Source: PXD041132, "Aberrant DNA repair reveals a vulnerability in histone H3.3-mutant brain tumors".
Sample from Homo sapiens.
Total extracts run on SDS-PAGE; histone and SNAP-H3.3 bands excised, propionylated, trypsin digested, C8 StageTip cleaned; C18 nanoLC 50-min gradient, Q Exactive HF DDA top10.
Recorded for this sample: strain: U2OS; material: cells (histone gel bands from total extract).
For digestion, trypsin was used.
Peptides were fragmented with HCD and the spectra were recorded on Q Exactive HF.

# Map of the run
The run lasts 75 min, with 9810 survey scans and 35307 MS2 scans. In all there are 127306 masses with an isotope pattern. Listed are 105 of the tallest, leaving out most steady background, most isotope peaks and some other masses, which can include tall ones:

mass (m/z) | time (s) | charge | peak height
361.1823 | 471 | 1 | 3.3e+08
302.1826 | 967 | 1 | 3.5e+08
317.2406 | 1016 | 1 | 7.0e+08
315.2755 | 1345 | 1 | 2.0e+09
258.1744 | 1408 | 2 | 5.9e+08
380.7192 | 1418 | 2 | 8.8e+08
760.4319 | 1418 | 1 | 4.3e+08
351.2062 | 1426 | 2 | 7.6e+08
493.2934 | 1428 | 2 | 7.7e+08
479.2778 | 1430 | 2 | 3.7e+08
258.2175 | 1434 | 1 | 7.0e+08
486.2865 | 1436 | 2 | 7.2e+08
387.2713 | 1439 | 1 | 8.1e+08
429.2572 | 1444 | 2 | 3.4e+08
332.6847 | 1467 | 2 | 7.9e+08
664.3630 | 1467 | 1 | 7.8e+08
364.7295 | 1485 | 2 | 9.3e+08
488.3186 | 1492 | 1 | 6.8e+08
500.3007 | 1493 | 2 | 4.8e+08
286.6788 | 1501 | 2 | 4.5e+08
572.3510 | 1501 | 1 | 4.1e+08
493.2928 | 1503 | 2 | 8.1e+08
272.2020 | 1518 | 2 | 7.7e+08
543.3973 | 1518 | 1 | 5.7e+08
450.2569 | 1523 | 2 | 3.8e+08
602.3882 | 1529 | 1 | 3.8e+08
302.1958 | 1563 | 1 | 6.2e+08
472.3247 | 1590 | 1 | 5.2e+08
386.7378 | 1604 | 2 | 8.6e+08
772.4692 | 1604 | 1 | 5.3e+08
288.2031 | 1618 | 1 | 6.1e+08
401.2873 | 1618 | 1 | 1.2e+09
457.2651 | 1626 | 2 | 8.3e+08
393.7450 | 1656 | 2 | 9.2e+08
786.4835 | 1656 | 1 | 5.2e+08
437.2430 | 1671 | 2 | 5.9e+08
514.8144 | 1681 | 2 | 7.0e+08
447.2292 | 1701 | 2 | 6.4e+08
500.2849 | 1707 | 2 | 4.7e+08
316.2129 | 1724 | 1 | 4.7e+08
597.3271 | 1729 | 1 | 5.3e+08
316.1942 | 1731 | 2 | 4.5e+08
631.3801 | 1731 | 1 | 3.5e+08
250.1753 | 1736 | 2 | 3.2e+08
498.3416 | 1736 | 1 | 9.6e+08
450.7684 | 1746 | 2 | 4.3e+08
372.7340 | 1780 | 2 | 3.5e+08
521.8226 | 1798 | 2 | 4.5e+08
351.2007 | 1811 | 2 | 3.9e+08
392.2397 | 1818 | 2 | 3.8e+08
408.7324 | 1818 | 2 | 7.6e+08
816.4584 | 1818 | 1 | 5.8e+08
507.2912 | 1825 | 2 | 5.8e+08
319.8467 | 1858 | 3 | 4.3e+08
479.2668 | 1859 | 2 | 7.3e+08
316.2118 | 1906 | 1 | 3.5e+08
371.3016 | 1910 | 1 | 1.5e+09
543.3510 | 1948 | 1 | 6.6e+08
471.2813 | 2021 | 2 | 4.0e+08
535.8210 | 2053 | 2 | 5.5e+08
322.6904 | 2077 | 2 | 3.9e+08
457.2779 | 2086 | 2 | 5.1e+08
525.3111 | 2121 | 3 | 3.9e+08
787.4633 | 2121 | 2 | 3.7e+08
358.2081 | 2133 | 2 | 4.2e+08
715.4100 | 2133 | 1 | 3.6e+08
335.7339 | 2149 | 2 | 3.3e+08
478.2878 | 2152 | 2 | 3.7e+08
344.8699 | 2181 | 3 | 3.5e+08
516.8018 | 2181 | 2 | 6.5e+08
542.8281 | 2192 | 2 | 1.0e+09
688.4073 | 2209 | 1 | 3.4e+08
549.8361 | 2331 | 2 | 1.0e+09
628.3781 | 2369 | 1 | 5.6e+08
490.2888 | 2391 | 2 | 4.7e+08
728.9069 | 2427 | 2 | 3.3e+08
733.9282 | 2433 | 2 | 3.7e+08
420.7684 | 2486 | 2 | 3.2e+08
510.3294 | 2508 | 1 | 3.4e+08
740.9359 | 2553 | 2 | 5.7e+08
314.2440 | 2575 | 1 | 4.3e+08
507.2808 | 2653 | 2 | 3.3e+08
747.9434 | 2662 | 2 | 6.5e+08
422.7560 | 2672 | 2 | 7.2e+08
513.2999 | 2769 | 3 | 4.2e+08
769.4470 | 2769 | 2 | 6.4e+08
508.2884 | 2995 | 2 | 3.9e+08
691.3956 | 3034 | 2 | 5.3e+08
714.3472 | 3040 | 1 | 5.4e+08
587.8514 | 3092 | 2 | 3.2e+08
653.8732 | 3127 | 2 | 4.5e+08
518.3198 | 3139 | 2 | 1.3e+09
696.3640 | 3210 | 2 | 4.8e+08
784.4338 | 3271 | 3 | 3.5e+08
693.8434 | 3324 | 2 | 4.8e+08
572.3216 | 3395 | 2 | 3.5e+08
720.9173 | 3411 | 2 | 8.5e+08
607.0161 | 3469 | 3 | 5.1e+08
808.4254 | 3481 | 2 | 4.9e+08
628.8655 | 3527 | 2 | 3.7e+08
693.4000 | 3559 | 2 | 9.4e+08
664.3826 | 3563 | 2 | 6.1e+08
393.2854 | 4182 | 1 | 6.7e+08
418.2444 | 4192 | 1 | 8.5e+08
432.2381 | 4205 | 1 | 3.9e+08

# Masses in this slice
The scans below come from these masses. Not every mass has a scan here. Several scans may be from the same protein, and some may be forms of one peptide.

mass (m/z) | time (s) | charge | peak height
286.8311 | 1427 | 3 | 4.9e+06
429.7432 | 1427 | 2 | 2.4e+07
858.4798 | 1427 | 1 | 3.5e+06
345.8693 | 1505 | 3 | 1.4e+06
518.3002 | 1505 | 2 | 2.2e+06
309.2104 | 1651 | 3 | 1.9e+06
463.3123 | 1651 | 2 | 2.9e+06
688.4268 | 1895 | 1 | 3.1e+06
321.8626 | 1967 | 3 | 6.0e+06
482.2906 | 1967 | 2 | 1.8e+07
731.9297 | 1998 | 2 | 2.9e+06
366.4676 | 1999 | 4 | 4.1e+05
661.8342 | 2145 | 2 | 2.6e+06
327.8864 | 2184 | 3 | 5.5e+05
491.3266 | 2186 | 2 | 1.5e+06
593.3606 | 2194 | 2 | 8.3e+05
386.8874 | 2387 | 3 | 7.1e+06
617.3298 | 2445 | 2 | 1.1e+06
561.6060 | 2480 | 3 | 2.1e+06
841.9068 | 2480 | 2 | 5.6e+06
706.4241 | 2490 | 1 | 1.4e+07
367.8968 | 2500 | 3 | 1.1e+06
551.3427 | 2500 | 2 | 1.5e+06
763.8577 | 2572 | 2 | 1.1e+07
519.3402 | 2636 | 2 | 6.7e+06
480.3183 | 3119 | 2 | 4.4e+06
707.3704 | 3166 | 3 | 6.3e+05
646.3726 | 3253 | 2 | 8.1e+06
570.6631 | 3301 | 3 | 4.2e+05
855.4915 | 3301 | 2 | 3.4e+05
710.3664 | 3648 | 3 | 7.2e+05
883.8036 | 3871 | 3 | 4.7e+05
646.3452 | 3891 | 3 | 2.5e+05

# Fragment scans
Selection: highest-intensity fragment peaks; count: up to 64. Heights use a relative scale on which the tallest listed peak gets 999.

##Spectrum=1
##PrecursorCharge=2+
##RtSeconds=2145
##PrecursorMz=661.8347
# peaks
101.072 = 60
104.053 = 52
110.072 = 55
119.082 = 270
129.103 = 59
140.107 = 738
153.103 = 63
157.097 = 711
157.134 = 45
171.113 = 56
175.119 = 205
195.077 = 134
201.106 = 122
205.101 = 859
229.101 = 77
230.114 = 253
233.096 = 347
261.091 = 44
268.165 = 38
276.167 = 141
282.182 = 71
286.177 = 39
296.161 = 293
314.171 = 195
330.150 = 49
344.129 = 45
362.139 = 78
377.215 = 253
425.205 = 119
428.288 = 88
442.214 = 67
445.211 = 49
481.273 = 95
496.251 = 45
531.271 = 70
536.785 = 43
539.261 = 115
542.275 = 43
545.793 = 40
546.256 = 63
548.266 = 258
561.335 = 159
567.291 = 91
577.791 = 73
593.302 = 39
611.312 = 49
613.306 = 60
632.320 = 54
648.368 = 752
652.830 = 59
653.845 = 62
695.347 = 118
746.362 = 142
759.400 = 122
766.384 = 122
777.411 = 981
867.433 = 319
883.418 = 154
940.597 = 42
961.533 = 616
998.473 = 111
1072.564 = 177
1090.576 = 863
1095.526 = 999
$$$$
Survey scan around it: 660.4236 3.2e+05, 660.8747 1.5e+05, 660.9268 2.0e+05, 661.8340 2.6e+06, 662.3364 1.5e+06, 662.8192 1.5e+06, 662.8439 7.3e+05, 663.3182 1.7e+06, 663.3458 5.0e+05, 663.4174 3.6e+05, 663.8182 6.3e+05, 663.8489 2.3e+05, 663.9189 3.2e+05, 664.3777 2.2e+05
Annotated peaks:
y1	175.119
y2	276.167
y3	377.215
y4	561.335
y5	648.368
y6	777.411
y7	961.533
y7(2+)	481.273
y8	1090.576
y8(2+)	545.793
y9(2+)	611.312
b2	233.096
b3	362.139
b4	546.256
y6-H2O	759.400
y8-H2O	1072.564
y8-H2O(2+)	536.785
b3-H2O	344.129
a2	205.101
precursor-H2O(2+)	652.830
ME internal	261.091
K[Propionyl]T-H2O internal	268.165
K[Propionyl]T internal	286.177
EK[Propionyl]-H2O internal	296.161
EK[Propionyl] internal	314.171
MEK[Propionyl] internal	445.211
imm M	104.053
Assignment: TMEK[Propionyl]ESK[Propionyl]TTR
Confidence in the match: 0.90

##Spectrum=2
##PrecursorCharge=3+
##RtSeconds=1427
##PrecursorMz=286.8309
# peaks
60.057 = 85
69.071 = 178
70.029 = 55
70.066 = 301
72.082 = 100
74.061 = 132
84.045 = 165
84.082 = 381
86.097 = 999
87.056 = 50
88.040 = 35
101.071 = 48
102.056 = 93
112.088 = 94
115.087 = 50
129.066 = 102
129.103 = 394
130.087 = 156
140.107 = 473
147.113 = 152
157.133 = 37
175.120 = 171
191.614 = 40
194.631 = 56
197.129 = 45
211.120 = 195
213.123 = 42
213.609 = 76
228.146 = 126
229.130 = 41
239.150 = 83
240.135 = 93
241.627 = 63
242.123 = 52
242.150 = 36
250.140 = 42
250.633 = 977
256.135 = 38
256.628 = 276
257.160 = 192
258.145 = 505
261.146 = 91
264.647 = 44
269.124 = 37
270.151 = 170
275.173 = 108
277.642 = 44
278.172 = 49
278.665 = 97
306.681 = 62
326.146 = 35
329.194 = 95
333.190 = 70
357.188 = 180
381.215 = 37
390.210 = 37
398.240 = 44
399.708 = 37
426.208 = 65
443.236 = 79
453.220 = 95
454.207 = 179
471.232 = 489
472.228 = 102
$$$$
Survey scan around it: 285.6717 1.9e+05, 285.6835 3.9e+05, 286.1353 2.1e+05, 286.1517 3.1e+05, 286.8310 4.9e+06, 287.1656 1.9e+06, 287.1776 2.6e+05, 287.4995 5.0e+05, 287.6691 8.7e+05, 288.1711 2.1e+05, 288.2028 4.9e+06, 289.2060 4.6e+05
Annotated peaks:
y1	147.113
y1(2+)	74.061
y2	275.173
y3(2+)	194.631
b2	228.146
b3	357.188
b4	471.232
y1-H2O	129.103
y1-NH3	130.087
y2-H2O	257.160
y2-NH3	258.145
b2-NH3	211.120
b4-H2O	453.220
b4-NH3	454.207
a3	329.194
a4	443.236
imm E-H2O	84.045
imm K-NH3	84.082
imm L/I	86.097
imm N	87.056
imm Q	101.071
imm E	102.056
imm R-NH3	112.088
Assignment: ARENIQK
Confidence in the match: 0.98

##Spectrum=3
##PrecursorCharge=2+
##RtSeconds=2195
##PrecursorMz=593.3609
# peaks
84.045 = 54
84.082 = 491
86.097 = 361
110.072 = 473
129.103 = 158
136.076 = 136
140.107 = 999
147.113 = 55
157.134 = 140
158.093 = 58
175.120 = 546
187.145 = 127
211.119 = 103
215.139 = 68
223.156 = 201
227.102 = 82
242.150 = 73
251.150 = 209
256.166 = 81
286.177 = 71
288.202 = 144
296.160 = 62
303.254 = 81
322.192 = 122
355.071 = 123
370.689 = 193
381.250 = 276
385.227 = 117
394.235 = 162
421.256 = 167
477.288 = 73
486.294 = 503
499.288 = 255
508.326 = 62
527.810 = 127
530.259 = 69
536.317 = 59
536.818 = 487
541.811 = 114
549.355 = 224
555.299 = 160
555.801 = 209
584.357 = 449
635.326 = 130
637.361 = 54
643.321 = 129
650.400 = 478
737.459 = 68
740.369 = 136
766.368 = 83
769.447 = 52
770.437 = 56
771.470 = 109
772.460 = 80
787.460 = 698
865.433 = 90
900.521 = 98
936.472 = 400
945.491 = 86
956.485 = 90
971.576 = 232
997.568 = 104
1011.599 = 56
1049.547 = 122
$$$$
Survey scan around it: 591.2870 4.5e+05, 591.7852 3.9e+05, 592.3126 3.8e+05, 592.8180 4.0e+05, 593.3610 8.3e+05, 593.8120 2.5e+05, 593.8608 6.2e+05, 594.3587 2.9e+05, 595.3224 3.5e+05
Annotated peaks:
y1	175.120
y3	421.256
y4	549.355
y5	650.400
y6	787.460
y6(2+)	394.235
y7	971.576
y7(2+)	486.294
y8(2+)	536.818
b2	215.139
b4	536.317
b5	637.361
b8	1011.599
y1-NH3	158.093
y6-H2O	769.447
y6-NH3	770.437
y6-H2O(2+)	385.227
y7-H2O(2+)	477.288
y8-H2O(2+)	527.810
b3-H2O	381.250
a2	187.145
a4	508.326
precursor-H2O(2+)	584.357
TK[Propionyl] internal	286.177
imm K-NH3	84.082
imm L/I	86.097
imm H	110.072
Assignment: LTK[Propionyl]HTKFVR
Confidence in the match: 0.90

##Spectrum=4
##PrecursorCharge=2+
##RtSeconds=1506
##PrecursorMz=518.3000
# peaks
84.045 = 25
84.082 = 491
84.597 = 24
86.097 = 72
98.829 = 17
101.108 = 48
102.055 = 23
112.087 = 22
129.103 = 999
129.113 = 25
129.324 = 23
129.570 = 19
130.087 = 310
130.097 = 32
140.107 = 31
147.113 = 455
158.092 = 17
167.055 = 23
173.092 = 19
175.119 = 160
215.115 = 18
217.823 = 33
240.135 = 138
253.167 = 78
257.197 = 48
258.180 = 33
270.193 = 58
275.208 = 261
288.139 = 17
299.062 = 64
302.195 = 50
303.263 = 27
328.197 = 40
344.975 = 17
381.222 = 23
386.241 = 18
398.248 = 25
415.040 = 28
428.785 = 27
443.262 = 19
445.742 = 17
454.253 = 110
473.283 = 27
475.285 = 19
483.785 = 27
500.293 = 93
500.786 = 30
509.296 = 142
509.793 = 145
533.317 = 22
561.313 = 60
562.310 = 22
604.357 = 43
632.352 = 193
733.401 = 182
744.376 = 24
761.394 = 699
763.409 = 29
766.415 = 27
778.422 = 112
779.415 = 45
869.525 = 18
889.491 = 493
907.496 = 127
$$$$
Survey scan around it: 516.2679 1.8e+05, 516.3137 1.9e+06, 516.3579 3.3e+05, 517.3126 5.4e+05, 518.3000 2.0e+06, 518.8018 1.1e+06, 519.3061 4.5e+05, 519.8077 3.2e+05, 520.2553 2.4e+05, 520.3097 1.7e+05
Annotated peaks:
y1	147.113
y2	275.208
y4	475.285
y6	766.415
b2	270.193
b3	398.248
b4	561.313
b5	632.352
b6	761.394
b7	889.491
y1-H2O	129.103
y1-NH3	130.087
y2-H2O	257.197
y2-NH3	258.180
y3-H2O	386.241
b2-NH3	253.167
b3-NH3	381.222
a4	533.317
a5	604.357
a6	733.401
precursor-H2O(2+)	509.296
precursor-NH3(2+)	509.793
imm E-H2O	84.045
imm K-NH3	84.082
imm L/I	86.097
imm K	101.108
imm E	102.055
imm R-NH3	112.087
imm R	129.113
Assignment: LRQYAEKK
Confidence in the match: 0.99

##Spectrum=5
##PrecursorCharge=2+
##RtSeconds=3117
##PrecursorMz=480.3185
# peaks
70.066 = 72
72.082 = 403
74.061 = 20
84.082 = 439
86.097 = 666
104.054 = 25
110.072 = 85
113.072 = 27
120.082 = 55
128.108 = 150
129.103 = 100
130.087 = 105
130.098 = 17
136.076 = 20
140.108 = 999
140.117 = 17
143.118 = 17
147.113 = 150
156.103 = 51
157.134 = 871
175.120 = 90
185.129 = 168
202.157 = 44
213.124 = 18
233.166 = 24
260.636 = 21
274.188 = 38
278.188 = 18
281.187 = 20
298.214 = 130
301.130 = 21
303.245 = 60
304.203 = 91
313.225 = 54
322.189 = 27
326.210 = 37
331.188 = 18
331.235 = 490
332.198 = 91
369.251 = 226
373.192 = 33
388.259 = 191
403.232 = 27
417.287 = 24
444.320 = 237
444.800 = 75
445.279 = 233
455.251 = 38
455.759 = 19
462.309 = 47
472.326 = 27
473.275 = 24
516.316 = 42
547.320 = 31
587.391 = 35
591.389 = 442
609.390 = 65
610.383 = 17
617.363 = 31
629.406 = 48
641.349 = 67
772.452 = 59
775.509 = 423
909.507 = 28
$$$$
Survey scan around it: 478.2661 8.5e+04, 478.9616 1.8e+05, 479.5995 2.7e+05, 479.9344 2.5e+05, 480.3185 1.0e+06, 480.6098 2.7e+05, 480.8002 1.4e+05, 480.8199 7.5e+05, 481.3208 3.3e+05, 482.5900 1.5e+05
Annotated peaks:
y1	147.113
y2	331.235
y3	444.320
y4	591.389
y5	775.509
y5(2+)	388.259
y6(2+)	444.800
b2	185.129
b3	369.251
b4	516.316
b5	629.406
y1-H2O	129.103
y1-NH3	130.087
y2-H2O	313.225
a2	157.134
LK[Propionyl] internal	298.214
K[Propionyl]F-CO internal	304.203
K[Propionyl]F internal	332.198
LK[Propionyl]F internal	445.279
imm K-NH3	84.082
imm L/I	86.097
imm F	120.082
Assignment: ALK[Propionyl]FIK[Propionyl]K
Confidence in the match: 0.90

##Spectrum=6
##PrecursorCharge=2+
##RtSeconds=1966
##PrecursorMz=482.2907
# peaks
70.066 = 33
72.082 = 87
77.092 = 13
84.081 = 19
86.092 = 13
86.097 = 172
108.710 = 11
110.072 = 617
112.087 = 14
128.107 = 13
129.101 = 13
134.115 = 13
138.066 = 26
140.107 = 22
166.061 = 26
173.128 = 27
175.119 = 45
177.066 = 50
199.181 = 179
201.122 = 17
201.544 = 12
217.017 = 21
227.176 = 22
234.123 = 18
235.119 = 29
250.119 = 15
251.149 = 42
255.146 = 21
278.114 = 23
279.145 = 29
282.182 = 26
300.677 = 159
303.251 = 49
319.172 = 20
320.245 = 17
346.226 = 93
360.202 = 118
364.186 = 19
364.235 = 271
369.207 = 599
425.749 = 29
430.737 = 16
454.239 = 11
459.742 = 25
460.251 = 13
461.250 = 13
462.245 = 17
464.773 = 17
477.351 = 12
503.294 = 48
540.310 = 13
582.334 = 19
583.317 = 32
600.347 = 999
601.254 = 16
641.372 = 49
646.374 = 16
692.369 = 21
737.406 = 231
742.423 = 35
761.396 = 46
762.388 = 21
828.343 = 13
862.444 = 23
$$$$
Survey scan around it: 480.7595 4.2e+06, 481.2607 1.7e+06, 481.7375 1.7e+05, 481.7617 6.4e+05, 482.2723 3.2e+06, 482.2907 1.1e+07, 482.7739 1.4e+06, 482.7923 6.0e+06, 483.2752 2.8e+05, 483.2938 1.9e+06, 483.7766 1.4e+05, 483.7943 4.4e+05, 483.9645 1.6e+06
Annotated peaks:
y1	175.119
y3	319.172
y4	503.294
y5	600.347
y5(2+)	300.677
y6	737.406
y6(2+)	369.207
y7(2+)	425.749
b2	227.176
b3	364.235
y5-H2O	582.334
y5-NH3	583.317
y6-H2O(2+)	360.202
b3-H2O	346.226
a2	199.181
HP internal	235.119
IH internal	251.149
PK[Propionyl] internal	282.182
imm P	70.066
imm L/I	86.097
imm H	110.072
imm R-NH3	112.087
Assignment: LIHPK[Propionyl]SGR
Confidence in the match: 0.90

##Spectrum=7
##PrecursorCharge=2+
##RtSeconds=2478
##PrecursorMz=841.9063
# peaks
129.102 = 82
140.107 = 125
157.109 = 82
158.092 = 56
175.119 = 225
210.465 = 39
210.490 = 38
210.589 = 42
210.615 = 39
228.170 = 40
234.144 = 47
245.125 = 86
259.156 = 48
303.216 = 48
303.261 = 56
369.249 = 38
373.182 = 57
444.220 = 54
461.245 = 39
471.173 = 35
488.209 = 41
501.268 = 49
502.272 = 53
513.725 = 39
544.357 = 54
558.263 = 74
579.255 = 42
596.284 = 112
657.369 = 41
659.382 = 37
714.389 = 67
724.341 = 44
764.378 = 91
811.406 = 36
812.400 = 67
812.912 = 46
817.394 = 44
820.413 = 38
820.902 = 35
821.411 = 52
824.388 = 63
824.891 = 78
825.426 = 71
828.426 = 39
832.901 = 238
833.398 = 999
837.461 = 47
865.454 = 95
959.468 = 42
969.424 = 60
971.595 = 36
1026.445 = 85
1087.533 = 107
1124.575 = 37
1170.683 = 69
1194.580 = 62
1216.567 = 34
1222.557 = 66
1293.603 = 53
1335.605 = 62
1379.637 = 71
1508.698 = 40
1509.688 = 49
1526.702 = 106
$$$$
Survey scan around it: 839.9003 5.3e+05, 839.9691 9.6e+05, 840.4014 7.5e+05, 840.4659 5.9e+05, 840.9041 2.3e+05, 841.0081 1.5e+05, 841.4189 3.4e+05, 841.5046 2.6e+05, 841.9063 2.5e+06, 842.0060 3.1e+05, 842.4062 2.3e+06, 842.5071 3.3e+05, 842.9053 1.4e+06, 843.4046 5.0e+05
Annotated peaks:
y1	175.119
y5	461.245
y7	657.369
y8	714.389
y9	828.426
y10	959.468
y11	1087.533
y12	1216.567
y13	1379.637
y14	1526.702
b4	596.284
b5	724.341
b7	969.424
b8	1026.445
b8(2+)	513.725
b10	1222.557
b11	1293.603
b14	1508.698
y1-H2O	157.109
y1-NH3	158.092
y2-NH3	245.125
y4-NH3	373.182
y5-NH3	444.220
y9-NH3	811.406
y14-NH3	1509.688
b4-NH3	579.255
precursor-H2O(2+)	832.901
precursor-NH3(2+)	833.398
Assignment: RFYEQMNGPVAGASR
Confidence in the match: 0.99

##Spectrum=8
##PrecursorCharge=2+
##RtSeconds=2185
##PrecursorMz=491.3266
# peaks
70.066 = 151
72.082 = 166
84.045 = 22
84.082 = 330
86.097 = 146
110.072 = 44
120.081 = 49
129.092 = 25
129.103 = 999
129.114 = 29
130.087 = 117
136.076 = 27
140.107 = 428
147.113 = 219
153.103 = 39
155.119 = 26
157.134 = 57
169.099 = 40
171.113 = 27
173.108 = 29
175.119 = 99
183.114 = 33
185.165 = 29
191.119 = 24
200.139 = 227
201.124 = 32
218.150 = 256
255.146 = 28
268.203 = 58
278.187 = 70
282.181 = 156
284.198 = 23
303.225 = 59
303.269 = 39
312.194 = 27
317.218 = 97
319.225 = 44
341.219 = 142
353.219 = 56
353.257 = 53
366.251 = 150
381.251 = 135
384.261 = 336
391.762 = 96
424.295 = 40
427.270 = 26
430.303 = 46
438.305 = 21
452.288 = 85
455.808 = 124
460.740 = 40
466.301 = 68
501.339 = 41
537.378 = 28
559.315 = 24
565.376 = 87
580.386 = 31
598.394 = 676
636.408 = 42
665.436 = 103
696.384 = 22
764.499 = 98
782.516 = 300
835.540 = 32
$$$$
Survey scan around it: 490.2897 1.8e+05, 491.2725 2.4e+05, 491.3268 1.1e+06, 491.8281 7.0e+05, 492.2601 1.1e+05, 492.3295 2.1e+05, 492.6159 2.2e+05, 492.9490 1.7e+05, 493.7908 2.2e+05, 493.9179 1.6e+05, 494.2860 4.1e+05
Annotated peaks:
y1	147.113
y2	218.150
y3	317.218
y4	430.303
y5	501.339
y6	598.394
y7	782.516
y7(2+)	391.762
y8(2+)	455.808
b2	200.139
b3	384.261
b6	665.436
b7	764.499
b8	835.540
y1-H2O	129.103
y1-NH3	130.087
y2-NH3	201.124
b2-NH3	183.114
b3-H2O	366.251
PA internal	169.099
VA internal	171.113
K[Propionyl]P internal	282.181
ALV internal	284.198
K[Propionyl]PA internal	353.219
PALV internal	381.251
PALVA internal	452.288
K[Propionyl]PAL internal	466.301
imm P	70.066
imm V	72.082
imm K-NH3	84.082
imm L/I	86.097
Assignment: AKK[Propionyl]PALVAK
Confidence in the match: 0.90

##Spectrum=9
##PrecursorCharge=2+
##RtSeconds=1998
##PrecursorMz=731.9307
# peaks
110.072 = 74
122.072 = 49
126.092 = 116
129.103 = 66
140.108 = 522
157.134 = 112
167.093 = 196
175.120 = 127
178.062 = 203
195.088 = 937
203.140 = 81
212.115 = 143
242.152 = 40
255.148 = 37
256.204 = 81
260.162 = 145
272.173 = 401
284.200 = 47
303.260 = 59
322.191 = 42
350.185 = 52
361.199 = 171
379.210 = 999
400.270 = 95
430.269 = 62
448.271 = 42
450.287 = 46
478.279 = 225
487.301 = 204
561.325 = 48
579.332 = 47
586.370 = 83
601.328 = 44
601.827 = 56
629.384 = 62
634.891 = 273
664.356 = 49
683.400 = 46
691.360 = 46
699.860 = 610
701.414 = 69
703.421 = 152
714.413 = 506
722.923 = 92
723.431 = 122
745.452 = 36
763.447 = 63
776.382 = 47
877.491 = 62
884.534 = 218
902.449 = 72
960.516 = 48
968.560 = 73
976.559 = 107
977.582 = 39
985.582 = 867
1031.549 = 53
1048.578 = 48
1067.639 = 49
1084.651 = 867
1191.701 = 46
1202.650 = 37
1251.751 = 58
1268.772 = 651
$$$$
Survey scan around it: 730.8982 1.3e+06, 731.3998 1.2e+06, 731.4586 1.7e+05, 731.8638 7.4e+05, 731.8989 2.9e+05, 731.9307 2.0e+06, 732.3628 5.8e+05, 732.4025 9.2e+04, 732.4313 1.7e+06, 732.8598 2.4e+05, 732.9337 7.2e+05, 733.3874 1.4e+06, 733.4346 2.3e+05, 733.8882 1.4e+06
Annotated peaks:
y1	175.120
y2	272.173
y3	400.270
y4	487.301
y5	586.370
y7	884.534
y8	985.582
y9	1084.651
y10	1268.772
y10(2+)	634.891
y11(2+)	703.421
b2	195.088
b3	379.210
b4	478.279
b5	579.332
b6	763.447
b7	877.491
b8	976.559
y2-NH3	255.148
y8-NH3	968.560
y10-NH3	1251.751
b3-H2O	361.199
a2	167.093
a4	450.287
precursor-H2O(2+)	722.923
K[Propionyl]V-CO internal	256.204
K[Propionyl]V internal	284.200
HK[Propionyl] internal	322.191
imm H	110.072
precursor-H2O(2+) M+1	723.431
Assignment: GHK[Propionyl]VTK[Propionyl]NVSKPR
Confidence in the match: 0.90

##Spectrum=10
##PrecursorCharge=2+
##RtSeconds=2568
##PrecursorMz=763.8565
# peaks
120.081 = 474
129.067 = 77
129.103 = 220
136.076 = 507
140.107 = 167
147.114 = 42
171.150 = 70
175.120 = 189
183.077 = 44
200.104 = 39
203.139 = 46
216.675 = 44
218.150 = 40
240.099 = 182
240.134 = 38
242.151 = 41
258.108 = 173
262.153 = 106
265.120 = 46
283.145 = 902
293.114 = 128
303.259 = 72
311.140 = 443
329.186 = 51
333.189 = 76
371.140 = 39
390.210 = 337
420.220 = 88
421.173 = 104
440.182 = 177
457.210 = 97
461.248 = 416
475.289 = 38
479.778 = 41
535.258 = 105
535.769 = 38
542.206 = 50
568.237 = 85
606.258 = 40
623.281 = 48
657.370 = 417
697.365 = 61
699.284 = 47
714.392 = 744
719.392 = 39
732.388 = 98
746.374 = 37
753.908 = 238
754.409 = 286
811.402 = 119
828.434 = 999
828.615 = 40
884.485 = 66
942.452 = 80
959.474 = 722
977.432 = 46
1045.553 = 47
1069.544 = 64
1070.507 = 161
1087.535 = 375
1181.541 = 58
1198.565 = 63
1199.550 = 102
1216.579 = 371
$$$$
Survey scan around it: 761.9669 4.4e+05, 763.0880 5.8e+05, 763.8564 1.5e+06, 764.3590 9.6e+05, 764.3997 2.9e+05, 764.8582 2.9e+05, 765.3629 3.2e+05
Relative to scan 7, this peptide measures about 156.10 Da lighter. The peaks in common include scan 7's y1, y5, y7, y8, y9, y10, y11 and y12. Moved by the same mass: scan 7's b4 to 440.182 (b3 here), b5 to 568.237 (b4 here).
Annotated peaks:
y1	175.120
y2	262.153
y3	333.189
y4	390.210
y5	461.248
y7	657.370
y7(2+)	329.186
y8	714.392
y9	828.434
y10	959.474
y11	1087.535
y12	1216.579
b2	311.140
b3	440.182
b4	568.237
b5	699.284
y8-NH3	697.365
y9-NH3	811.402
y10-NH3	942.452
y11-NH3	1070.507
y12-H2O	1198.565
y12-NH3	1199.550
a2	283.145
AG internal	129.067
AGA internal	200.104
EQ-H2O internal	240.099
EQ internal	258.108
YE-CO internal	265.120
YE internal	293.114
YEQ internal	421.173
imm F	120.081
imm Y	136.076
Assignment: FYEQMNGPVAGASR
Confidence in the match: 0.99

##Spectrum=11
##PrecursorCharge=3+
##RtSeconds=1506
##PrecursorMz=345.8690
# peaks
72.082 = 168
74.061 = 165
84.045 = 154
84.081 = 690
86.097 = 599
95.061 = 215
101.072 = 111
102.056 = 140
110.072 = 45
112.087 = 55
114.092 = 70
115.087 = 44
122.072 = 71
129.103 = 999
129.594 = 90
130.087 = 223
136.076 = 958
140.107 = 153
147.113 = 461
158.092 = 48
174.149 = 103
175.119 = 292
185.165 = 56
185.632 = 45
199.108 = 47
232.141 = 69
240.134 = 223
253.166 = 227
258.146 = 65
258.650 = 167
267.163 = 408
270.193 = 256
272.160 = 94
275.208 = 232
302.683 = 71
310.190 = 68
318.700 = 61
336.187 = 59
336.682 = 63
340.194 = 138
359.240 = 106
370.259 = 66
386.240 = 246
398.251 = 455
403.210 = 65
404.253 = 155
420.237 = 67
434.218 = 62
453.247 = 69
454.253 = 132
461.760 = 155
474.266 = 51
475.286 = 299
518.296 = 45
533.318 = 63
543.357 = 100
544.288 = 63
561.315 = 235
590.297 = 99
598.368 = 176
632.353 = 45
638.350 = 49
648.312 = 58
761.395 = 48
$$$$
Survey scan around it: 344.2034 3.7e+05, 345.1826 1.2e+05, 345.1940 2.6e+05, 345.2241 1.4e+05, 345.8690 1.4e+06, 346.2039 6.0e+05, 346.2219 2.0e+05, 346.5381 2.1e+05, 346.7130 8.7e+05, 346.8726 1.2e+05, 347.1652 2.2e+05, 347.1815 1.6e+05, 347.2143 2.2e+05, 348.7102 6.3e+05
The same neutral mass as scan 4, in a different charge state and at about the same time. Shared peaks include that scan's b2, b3, b4, b5, b6, y1, y2 and y4.
Annotated peaks:
y1	147.113
y1(2+)	74.061
y2	275.208
y3	404.253
y4	475.286
y5	638.350
y7(2+)	461.760
b2	270.193
b3	398.251
b4	561.315
b5	632.353
b6	761.395
y1-H2O	129.103
y1-NH3	130.087
y2-NH3(2+)	129.594
y3-H2O	386.240
y7-NH3(2+)	453.247
b2-NH3	253.166
b4-NH3	544.288
a3	370.259
a4	533.318
precursor-NH3(3+)	340.194
EK-H2O internal	240.134
EK internal	258.146
imm E-H2O	84.045
imm K-NH3	84.081
imm L/I	86.097
imm Q	101.072
imm E	102.056
imm R-NH3	112.087
imm Y	136.076
Assignment: LRQYAEKK
Confidence in the match: 0.99

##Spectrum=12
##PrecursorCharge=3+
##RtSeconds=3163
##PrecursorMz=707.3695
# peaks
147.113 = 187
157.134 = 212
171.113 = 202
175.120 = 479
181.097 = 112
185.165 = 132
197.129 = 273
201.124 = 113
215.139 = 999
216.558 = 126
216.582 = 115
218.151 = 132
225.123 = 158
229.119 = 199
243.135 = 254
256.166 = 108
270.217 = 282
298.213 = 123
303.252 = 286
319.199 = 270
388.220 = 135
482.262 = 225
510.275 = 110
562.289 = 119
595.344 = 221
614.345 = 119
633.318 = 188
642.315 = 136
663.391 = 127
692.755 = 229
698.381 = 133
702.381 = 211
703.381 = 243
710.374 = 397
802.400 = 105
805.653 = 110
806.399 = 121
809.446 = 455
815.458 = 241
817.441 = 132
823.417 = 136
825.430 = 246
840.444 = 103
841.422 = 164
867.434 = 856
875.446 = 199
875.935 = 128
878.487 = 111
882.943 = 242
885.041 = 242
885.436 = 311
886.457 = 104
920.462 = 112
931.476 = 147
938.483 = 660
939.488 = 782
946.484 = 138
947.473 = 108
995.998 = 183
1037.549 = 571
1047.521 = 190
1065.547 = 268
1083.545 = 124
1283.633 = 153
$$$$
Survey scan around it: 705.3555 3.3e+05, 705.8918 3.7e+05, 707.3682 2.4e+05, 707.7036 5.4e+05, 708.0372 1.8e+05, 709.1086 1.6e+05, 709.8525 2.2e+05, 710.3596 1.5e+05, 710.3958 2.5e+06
Annotated peaks:
y1	147.113
y2	218.151
y3	319.199
y4	482.262
y5	595.344
y6	710.374
y7	809.446
y8	938.483
y9	1037.549
y15(2+)	825.430
y16(2+)	882.943
y17(2+)	939.488
b2	243.135
b8	885.436
b10	1083.545
y2-NH3	201.124
y9-H2O(2+)	510.275
b2-H2O	225.123
b8-H2O	867.434
b10-H2O	1065.547
a2	215.139
LD internal	229.119
Assignment: EILDSRGNPTVEVDLYTAK
Confidence in the match: 0.99

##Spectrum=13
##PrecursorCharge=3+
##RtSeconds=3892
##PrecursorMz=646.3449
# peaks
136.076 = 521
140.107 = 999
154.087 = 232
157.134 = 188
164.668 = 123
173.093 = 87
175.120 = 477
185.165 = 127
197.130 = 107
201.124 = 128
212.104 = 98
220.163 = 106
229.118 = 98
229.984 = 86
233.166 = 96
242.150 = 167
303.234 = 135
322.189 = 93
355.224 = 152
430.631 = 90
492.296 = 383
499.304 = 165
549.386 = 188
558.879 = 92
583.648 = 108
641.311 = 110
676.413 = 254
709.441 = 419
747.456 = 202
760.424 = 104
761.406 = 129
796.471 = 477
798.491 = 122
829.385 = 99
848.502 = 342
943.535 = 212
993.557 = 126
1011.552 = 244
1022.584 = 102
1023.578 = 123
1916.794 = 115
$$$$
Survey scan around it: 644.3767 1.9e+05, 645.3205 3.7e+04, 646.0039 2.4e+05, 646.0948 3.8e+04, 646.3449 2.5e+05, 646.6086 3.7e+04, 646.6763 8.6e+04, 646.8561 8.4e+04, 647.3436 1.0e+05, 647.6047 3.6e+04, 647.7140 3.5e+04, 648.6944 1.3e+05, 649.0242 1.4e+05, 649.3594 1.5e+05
Annotated peaks:
y1	175.120
y2	322.189
y4	492.296
y5	676.413
y6	747.456
y7	848.502
y8-H2O	993.557
imm Y	136.076
Assignment: GNPTVEVDLYTAK[Propionyl]GLFR selected as M+1
Confidence in the match: 0.40

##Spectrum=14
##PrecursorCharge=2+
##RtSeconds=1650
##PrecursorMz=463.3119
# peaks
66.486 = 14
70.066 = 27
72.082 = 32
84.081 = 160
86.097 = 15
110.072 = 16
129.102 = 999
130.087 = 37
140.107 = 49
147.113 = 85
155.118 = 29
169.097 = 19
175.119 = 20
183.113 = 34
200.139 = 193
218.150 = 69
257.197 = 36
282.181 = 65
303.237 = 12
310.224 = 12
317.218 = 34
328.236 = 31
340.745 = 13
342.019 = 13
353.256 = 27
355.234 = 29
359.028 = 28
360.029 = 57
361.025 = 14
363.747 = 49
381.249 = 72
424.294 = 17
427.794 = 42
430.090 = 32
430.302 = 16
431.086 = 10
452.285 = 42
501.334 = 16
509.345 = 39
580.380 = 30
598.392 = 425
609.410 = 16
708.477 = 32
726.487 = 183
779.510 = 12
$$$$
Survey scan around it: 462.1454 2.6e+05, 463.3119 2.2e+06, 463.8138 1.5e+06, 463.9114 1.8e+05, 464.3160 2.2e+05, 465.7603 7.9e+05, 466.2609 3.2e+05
Relative to scan 8, this peptide measures about 56.03 Da lighter. Recurring here: that scan's b2, y1, y2, y3, y4, y5 and y6. Shifted by that mass: scan 8's b3 to 328.236, b6 to 609.410, b7 to 708.477, b8 to 779.510, y7 to 726.487.
Annotated peaks:
y1	147.113
y2	218.150
y3	317.218
y4	430.302
y5	501.334
y6	598.392
y7	726.487
y7(2+)	363.747
y8(2+)	427.794
b2	200.139
b3	328.236
b6	609.410
b7	708.477
b8	779.510
y1-H2O	129.102
y1-NH3	130.087
y7-NH3(2+)	355.234
b2-NH3	183.113
b3-H2O	310.224
PA internal	169.097
KK internal	257.197
PAL internal	282.181
PALV internal	381.249
PALVA internal	452.285
imm P	70.066
imm V	72.082
imm K-NH3	84.081
imm L/I	86.097
Assignment: AKKPALVAK
Confidence in the match: 0.99

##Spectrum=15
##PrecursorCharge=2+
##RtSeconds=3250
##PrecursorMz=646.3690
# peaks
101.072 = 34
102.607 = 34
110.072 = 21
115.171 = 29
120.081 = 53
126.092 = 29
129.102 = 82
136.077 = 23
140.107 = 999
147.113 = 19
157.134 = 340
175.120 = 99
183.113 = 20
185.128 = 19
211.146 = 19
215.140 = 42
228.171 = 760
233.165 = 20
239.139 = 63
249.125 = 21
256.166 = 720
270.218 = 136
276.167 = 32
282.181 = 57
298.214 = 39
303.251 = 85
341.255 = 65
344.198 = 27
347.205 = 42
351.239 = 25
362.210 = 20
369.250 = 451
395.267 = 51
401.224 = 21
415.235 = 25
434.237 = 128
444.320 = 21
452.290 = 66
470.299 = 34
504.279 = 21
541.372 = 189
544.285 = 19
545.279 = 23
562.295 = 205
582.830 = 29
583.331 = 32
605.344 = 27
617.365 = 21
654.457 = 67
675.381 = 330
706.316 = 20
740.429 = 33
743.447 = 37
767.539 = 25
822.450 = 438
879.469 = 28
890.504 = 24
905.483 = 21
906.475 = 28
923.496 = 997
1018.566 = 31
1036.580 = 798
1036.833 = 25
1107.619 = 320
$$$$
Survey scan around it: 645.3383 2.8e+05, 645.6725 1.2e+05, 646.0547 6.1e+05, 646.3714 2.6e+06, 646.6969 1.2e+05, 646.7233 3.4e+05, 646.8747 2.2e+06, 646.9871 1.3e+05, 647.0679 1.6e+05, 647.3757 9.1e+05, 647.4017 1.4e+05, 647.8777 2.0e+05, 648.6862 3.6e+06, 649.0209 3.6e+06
Annotated peaks:
y1	175.120
y2	276.167
y3	347.205
y4	434.237
y5	562.295
y6	675.381
y7	822.450
y8	923.496
y9	1036.580
y10	1107.619
b2	256.166
b3	369.250
b4	470.299
b5	617.365
y5-H2O	544.285
y8-H2O	905.483
y8-NH3	906.475
y9-H2O	1018.566
b2-NH3	239.139
b3-H2O	351.239
b4-H2O	452.290
a1	157.134
a2	228.171
a3	341.255
AI internal	185.128
IT internal	215.140
TF internal	249.125
ITF-H2O internal	344.198
ITF internal	362.210
imm Q	101.072
imm F	120.081
Assignment: K[Propionyl]AITFLQSATR
Confidence in the match: 0.90

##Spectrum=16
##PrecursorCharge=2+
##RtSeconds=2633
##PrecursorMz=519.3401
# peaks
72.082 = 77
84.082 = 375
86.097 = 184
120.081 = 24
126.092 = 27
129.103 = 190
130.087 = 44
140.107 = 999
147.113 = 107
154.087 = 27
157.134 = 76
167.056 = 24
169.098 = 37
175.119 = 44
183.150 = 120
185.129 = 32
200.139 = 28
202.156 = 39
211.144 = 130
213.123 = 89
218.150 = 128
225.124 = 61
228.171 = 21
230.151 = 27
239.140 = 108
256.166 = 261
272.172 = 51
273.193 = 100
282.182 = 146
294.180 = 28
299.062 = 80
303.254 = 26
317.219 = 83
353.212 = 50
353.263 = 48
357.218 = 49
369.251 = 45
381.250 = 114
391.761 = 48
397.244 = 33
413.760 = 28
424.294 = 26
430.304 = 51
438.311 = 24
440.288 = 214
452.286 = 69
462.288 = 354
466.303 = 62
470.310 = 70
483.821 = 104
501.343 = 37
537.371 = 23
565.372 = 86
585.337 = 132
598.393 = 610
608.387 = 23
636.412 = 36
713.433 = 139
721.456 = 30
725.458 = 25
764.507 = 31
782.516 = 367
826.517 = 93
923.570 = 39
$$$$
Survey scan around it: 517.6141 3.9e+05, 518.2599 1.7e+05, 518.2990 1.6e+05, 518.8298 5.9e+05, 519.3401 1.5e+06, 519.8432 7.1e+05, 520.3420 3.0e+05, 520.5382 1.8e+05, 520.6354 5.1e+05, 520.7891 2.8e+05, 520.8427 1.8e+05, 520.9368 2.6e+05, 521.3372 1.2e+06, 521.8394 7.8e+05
Compared with scan 8, the neutral mass is about 56.03 Da heavier. Shared peaks include scan 8's y1, y2, y3, y4, y5, y6, y7 and y7(2+). Moved by the same mass, divided by the ion's charge: scan 8's b2 to 256.166, b3 to 440.288, b6 to 721.456, y8(2+) to 483.821.
Annotated peaks:
y1	147.113
y2	218.150
y3	317.219
y4	430.304
y5	501.343
y6	598.393
y7	782.516
y7(2+)	391.761
y8(2+)	483.821
b2	256.166
b3	440.288
b6	721.456
y1-H2O	129.103
y1-NH3	130.087
y2-H2O	200.139
b2-NH3	239.140
a2	228.171
PAL internal	282.182
PALV internal	381.250
PALVA internal	452.286
K[Propionyl]K[Propionyl]P internal	466.303
imm V	72.082
imm K-NH3	84.082
imm L/I	86.097
Assignment: AK[Propionyl]K[Propionyl]PALVAK
Confidence in the match: 0.90

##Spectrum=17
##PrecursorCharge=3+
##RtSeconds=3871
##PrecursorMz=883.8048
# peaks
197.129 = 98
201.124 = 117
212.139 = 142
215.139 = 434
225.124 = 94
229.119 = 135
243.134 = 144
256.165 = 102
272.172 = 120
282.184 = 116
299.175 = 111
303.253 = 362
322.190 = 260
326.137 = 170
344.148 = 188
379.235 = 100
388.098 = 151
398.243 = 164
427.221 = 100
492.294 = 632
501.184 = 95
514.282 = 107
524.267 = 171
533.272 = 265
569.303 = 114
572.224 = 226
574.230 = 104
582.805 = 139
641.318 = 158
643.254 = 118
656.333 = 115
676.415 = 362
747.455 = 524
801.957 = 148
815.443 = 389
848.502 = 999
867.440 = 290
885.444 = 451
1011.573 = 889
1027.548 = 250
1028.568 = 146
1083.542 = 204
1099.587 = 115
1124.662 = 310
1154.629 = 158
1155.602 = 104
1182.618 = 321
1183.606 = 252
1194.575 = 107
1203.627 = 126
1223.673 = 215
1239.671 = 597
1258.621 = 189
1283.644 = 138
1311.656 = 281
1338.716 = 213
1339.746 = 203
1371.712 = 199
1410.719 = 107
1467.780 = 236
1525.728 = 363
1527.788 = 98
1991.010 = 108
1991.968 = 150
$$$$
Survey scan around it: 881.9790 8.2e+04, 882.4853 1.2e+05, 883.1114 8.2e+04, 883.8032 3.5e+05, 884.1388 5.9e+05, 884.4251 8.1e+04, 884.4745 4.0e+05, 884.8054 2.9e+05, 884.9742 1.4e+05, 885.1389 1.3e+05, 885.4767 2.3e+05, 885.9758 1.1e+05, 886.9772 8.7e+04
Against scan 12, the neutral mass is about 529.31 Da heavier. Recurring here: scan 12's b2, b8 and b10. Shifted by that mass: scan 12's y1 to 676.415 (y5 here), y2 to 747.455 (y6 here), y3 to 848.502 (y7 here), y4 to 1011.573 (y8 here), y5 to 1124.662 (y9 here).
Annotated peaks:
y2	322.190
y4	492.294
y5	676.415
y6	747.455
y7	848.502
y8	1011.573
y9	1124.662
y10	1239.671
y11	1338.716
y12	1467.780
b2	243.134
b8	885.444
b10	1083.542
b11	1182.618
b12	1311.656
b12(2+)	656.333
b13	1410.719
b14	1525.728
b2-H2O	225.124
b8-H2O	867.440
b10-H2O(2+)	533.272
b11-H2O(2+)	582.805
b21-H2O(2+)	1155.602
a2	215.139
TV internal	201.124
LD internal	229.119
AK[Propionyl] internal	256.165
EVD-H2O internal	326.137
EVD internal	344.148
PTVE internal	427.221
PTVEVD internal	641.318
Assignment: EILDSRGNPTVEVDLYTAK[Propionyl]GLFR
Confidence in the match: 0.90

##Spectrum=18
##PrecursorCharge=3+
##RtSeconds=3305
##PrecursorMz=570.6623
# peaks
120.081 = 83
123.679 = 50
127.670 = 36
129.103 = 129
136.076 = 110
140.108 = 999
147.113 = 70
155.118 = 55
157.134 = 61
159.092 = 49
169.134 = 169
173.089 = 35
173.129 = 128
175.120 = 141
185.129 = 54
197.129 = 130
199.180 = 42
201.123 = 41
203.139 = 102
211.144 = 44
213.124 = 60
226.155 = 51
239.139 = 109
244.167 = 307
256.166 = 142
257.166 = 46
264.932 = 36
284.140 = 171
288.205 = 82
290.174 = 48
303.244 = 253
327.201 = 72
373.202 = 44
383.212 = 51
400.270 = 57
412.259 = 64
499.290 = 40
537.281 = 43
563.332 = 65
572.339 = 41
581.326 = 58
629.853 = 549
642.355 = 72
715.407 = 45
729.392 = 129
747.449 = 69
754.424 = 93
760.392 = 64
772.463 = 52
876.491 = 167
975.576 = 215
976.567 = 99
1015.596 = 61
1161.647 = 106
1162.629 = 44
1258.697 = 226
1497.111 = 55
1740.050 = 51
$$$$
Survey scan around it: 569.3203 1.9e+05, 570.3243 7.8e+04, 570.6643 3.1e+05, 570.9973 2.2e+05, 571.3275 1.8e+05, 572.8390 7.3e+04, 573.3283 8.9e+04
Annotated peaks:
y1	147.113
y2	244.167
y3	400.270
y4	563.332
y5	747.449
y6	876.491
y7	975.576
y8	1161.647
y8(2+)	581.326
y9	1258.697
y9(2+)	629.853
b2	256.166
y1-H2O	129.103
y2-H2O	226.155
b2-NH3	239.139
VPW internal	383.212
imm Y	136.076
imm W	159.092
Assignment: AK[Propionyl]PVPWVEK[Propionyl]YRPK
Confidence in the match: 0.90

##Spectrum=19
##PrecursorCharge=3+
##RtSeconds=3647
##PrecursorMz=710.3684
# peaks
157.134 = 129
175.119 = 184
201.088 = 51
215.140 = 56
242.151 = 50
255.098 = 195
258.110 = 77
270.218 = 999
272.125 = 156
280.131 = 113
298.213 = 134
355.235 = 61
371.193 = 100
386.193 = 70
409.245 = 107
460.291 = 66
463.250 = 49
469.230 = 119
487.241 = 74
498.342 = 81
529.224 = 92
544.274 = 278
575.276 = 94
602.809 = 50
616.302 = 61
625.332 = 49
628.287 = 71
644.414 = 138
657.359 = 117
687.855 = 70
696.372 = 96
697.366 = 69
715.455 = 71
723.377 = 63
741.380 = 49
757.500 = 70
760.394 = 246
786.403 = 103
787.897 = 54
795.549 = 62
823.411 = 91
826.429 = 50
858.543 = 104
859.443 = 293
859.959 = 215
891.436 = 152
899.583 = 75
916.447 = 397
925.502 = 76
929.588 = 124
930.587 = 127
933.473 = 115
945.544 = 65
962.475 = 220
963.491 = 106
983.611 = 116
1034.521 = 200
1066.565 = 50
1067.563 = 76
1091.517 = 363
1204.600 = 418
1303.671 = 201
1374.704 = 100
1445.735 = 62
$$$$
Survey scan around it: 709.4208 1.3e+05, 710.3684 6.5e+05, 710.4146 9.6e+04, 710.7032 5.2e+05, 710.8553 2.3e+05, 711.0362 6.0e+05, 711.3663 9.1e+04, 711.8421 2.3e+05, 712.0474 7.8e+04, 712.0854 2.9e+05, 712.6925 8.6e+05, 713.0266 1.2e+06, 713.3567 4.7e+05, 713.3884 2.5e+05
Annotated peaks:
y1	175.119
y5	575.276
y7	760.394
y8	891.436
y9	962.475
y10	1091.517
y11	1204.600
y11(2+)	602.809
y12	1303.671
y13	1374.704
y13(2+)	687.855
y14	1445.735
y14(2+)	723.377
y15(2+)	787.897
y16(2+)	823.411
y18(2+)	916.447
b2	298.213
b3	355.235
b8	826.429
b9	925.502
b9(2+)	463.250
a1	157.134
a2	270.218
EA internal	201.088
AAV internal	242.151
GEA internal	258.110
AEA internal	272.125
IGEA internal	371.193
Assignment: K[Propionyl]IGEAEAAVIEAMGKAEAER
Confidence in the match: 0.90

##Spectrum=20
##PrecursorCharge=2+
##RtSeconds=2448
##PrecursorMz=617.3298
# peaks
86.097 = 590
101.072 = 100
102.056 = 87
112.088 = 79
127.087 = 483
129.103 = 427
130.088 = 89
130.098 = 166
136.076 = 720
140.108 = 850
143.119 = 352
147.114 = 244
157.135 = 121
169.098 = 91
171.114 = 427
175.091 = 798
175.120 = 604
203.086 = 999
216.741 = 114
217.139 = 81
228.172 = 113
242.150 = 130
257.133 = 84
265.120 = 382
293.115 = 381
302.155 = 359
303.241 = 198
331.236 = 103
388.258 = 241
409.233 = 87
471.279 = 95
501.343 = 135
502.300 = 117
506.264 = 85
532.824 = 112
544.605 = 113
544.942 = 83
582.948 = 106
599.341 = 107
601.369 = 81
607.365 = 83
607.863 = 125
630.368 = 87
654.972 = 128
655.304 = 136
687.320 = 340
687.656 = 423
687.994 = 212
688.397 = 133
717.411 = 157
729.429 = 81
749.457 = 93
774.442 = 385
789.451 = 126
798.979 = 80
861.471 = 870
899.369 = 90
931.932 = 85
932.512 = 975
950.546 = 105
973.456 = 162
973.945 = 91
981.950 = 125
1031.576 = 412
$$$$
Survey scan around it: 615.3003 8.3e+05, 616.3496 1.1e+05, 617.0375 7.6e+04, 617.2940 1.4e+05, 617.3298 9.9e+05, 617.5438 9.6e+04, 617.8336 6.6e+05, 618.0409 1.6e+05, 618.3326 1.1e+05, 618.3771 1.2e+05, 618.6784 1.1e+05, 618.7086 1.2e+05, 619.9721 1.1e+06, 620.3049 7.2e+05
Annotated peaks:
y1	147.114
y2	331.236
y3	388.258
y4	501.343
y6	717.411
y7	774.442
y8	861.471
y9	932.512
y10	1031.576
b2	203.086
b3	302.155
y1-H2O	129.103
y1-NH3	130.088
a2	175.091
imm L/I	86.097
imm E	102.056
Assignment: AMVASGSELGK[Propionyl]K
Confidence in the match: 0.90

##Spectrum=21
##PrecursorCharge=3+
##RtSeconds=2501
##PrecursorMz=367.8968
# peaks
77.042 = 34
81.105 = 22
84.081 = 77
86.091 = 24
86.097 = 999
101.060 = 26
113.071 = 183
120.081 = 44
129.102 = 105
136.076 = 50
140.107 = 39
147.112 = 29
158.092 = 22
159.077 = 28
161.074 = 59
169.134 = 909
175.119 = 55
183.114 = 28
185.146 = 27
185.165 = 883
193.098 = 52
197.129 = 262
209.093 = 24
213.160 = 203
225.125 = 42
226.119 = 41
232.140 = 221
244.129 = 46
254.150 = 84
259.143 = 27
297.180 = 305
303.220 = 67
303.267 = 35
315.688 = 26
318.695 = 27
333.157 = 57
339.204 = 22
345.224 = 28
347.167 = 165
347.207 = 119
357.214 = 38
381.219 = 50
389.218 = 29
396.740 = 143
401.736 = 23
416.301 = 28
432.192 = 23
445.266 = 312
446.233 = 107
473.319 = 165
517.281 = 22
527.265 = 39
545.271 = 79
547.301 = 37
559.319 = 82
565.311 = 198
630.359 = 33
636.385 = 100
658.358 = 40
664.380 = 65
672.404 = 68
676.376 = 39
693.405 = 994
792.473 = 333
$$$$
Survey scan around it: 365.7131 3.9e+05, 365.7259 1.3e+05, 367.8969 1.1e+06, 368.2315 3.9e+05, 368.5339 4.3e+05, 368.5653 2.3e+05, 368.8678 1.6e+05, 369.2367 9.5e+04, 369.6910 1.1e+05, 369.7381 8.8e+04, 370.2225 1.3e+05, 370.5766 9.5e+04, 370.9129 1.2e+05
Annotated peaks:
y1	147.112
y3	416.301
y4	473.319
y5	636.385
y5(2+)	318.695
y6	693.405
y6(2+)	347.207
y7	792.473
y7(2+)	396.740
y8(2+)	445.266
y8(3+)	297.180
b2	213.160
y1-H2O	129.102
y6-NH3	676.376
a2	185.165
VP-CO internal	169.134
VP internal	197.129
PVG internal	254.150
imm K-NH3	84.081
imm L/I	86.097
imm Y	136.076
Assignment: LVPVGYGIRK
Confidence in the match: 0.99

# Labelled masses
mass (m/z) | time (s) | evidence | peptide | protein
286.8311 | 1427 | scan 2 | ARENIQK | EEF1D
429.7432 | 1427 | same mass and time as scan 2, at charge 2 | ARENIQK | EEF1D
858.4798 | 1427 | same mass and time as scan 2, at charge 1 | ARENIQK | EEF1D
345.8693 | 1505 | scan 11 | LRQYAEKK | EEF1D
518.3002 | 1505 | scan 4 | LRQYAEKK | EEF1D
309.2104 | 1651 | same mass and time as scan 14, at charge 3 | AKKPALVAK | EEF1D (or a close relative)
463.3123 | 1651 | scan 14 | AKKPALVAK | EEF1D (or a close relative)
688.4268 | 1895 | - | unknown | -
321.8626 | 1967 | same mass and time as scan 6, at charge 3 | LIHPK[Propionyl]SGR | AK2
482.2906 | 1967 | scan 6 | LIHPK[Propionyl]SGR | AK2
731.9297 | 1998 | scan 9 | GHK[Propionyl]VTK[Propionyl]NVSKPR | RPL36
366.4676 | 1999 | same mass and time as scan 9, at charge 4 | GHK[Propionyl]VTK[Propionyl]NVSKPR | RPL36
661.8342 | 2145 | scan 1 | TMEK[Propionyl]ESK[Propionyl]TTR | RFC4
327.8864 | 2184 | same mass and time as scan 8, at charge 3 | AKK[Propionyl]PALVAK | EEF1D (or a close relative)
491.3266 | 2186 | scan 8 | AKK[Propionyl]PALVAK | EEF1D (or a close relative)
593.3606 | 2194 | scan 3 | LTK[Propionyl]HTKFVR | RPL36
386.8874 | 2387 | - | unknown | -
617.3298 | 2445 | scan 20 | AMVASGSELGK[Propionyl]K | AK2
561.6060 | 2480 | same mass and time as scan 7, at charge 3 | RFYEQMNGPVAGASR | EEF1D
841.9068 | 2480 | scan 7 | RFYEQMNGPVAGASR | EEF1D
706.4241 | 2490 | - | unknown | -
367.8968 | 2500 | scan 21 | LVPVGYGIRK | EEF1D
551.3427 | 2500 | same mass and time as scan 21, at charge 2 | LVPVGYGIRK | EEF1D
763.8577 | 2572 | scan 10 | FYEQMNGPVAGASR | EEF1D
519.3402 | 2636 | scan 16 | AK[Propionyl]K[Propionyl]PALVAK | EEF1D (or a close relative)
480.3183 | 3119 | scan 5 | ALK[Propionyl]FIK[Propionyl]K | RPL36
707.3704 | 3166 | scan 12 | EILDSRGNPTVEVDLYTAK | ENO2
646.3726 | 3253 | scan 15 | K[Propionyl]AITFLQSATR | RFC4
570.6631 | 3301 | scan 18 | AK[Propionyl]PVPWVEK[Propionyl]YRPK | RFC4
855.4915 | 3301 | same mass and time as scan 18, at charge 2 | AK[Propionyl]PVPWVEK[Propionyl]YRPK | RFC4
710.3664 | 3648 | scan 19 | K[Propionyl]IGEAEAAVIEAMGKAEAER | FLOT2
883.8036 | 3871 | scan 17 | EILDSRGNPTVEVDLYTAK[Propionyl]GLFR | ENO2
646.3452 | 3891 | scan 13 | GNPTVEVDLYTAK[Propionyl]GLFR selected as M+1 (only a guess) | ENO2, if the peptide is right

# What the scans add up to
- Scans 1, 15 and 18: 3 peptides of Replication factor C subunit 4 (RFC4, P35249). These scans cover residues 35-47, 166-175 and 240-250 of its 363 residues.
- Scans 2, 4, 7, 8, 10, 11, 14, 16 and 21: 6 peptides of Elongation factor 1-delta (EEF1D, P29692). These scans cover residues 24-38, 53-59, 179-195 and 233-242 of its 281 residues. 1 of the peptides could also come from a close relative.
- Scans 3, 5 and 9: 3 peptides of Large ribosomal subunit protein eL36 (RPL36, Q9Y3U8). These scans cover residues 14-25, 33-41 and 69-75 of its 105 residues.
- Scans 6 and 20: 2 peptides of Adenylate kinase 2, mitochondrial (AK2, P54819). These scans cover residues 52-63 and 143-150 of its 239 residues.
- Scans 12 and 17: 2 peptides of Gamma-enolase (ENO2, P09104). These scans cover residues 10-32 of its 434 residues. Scan 13 may belong here too.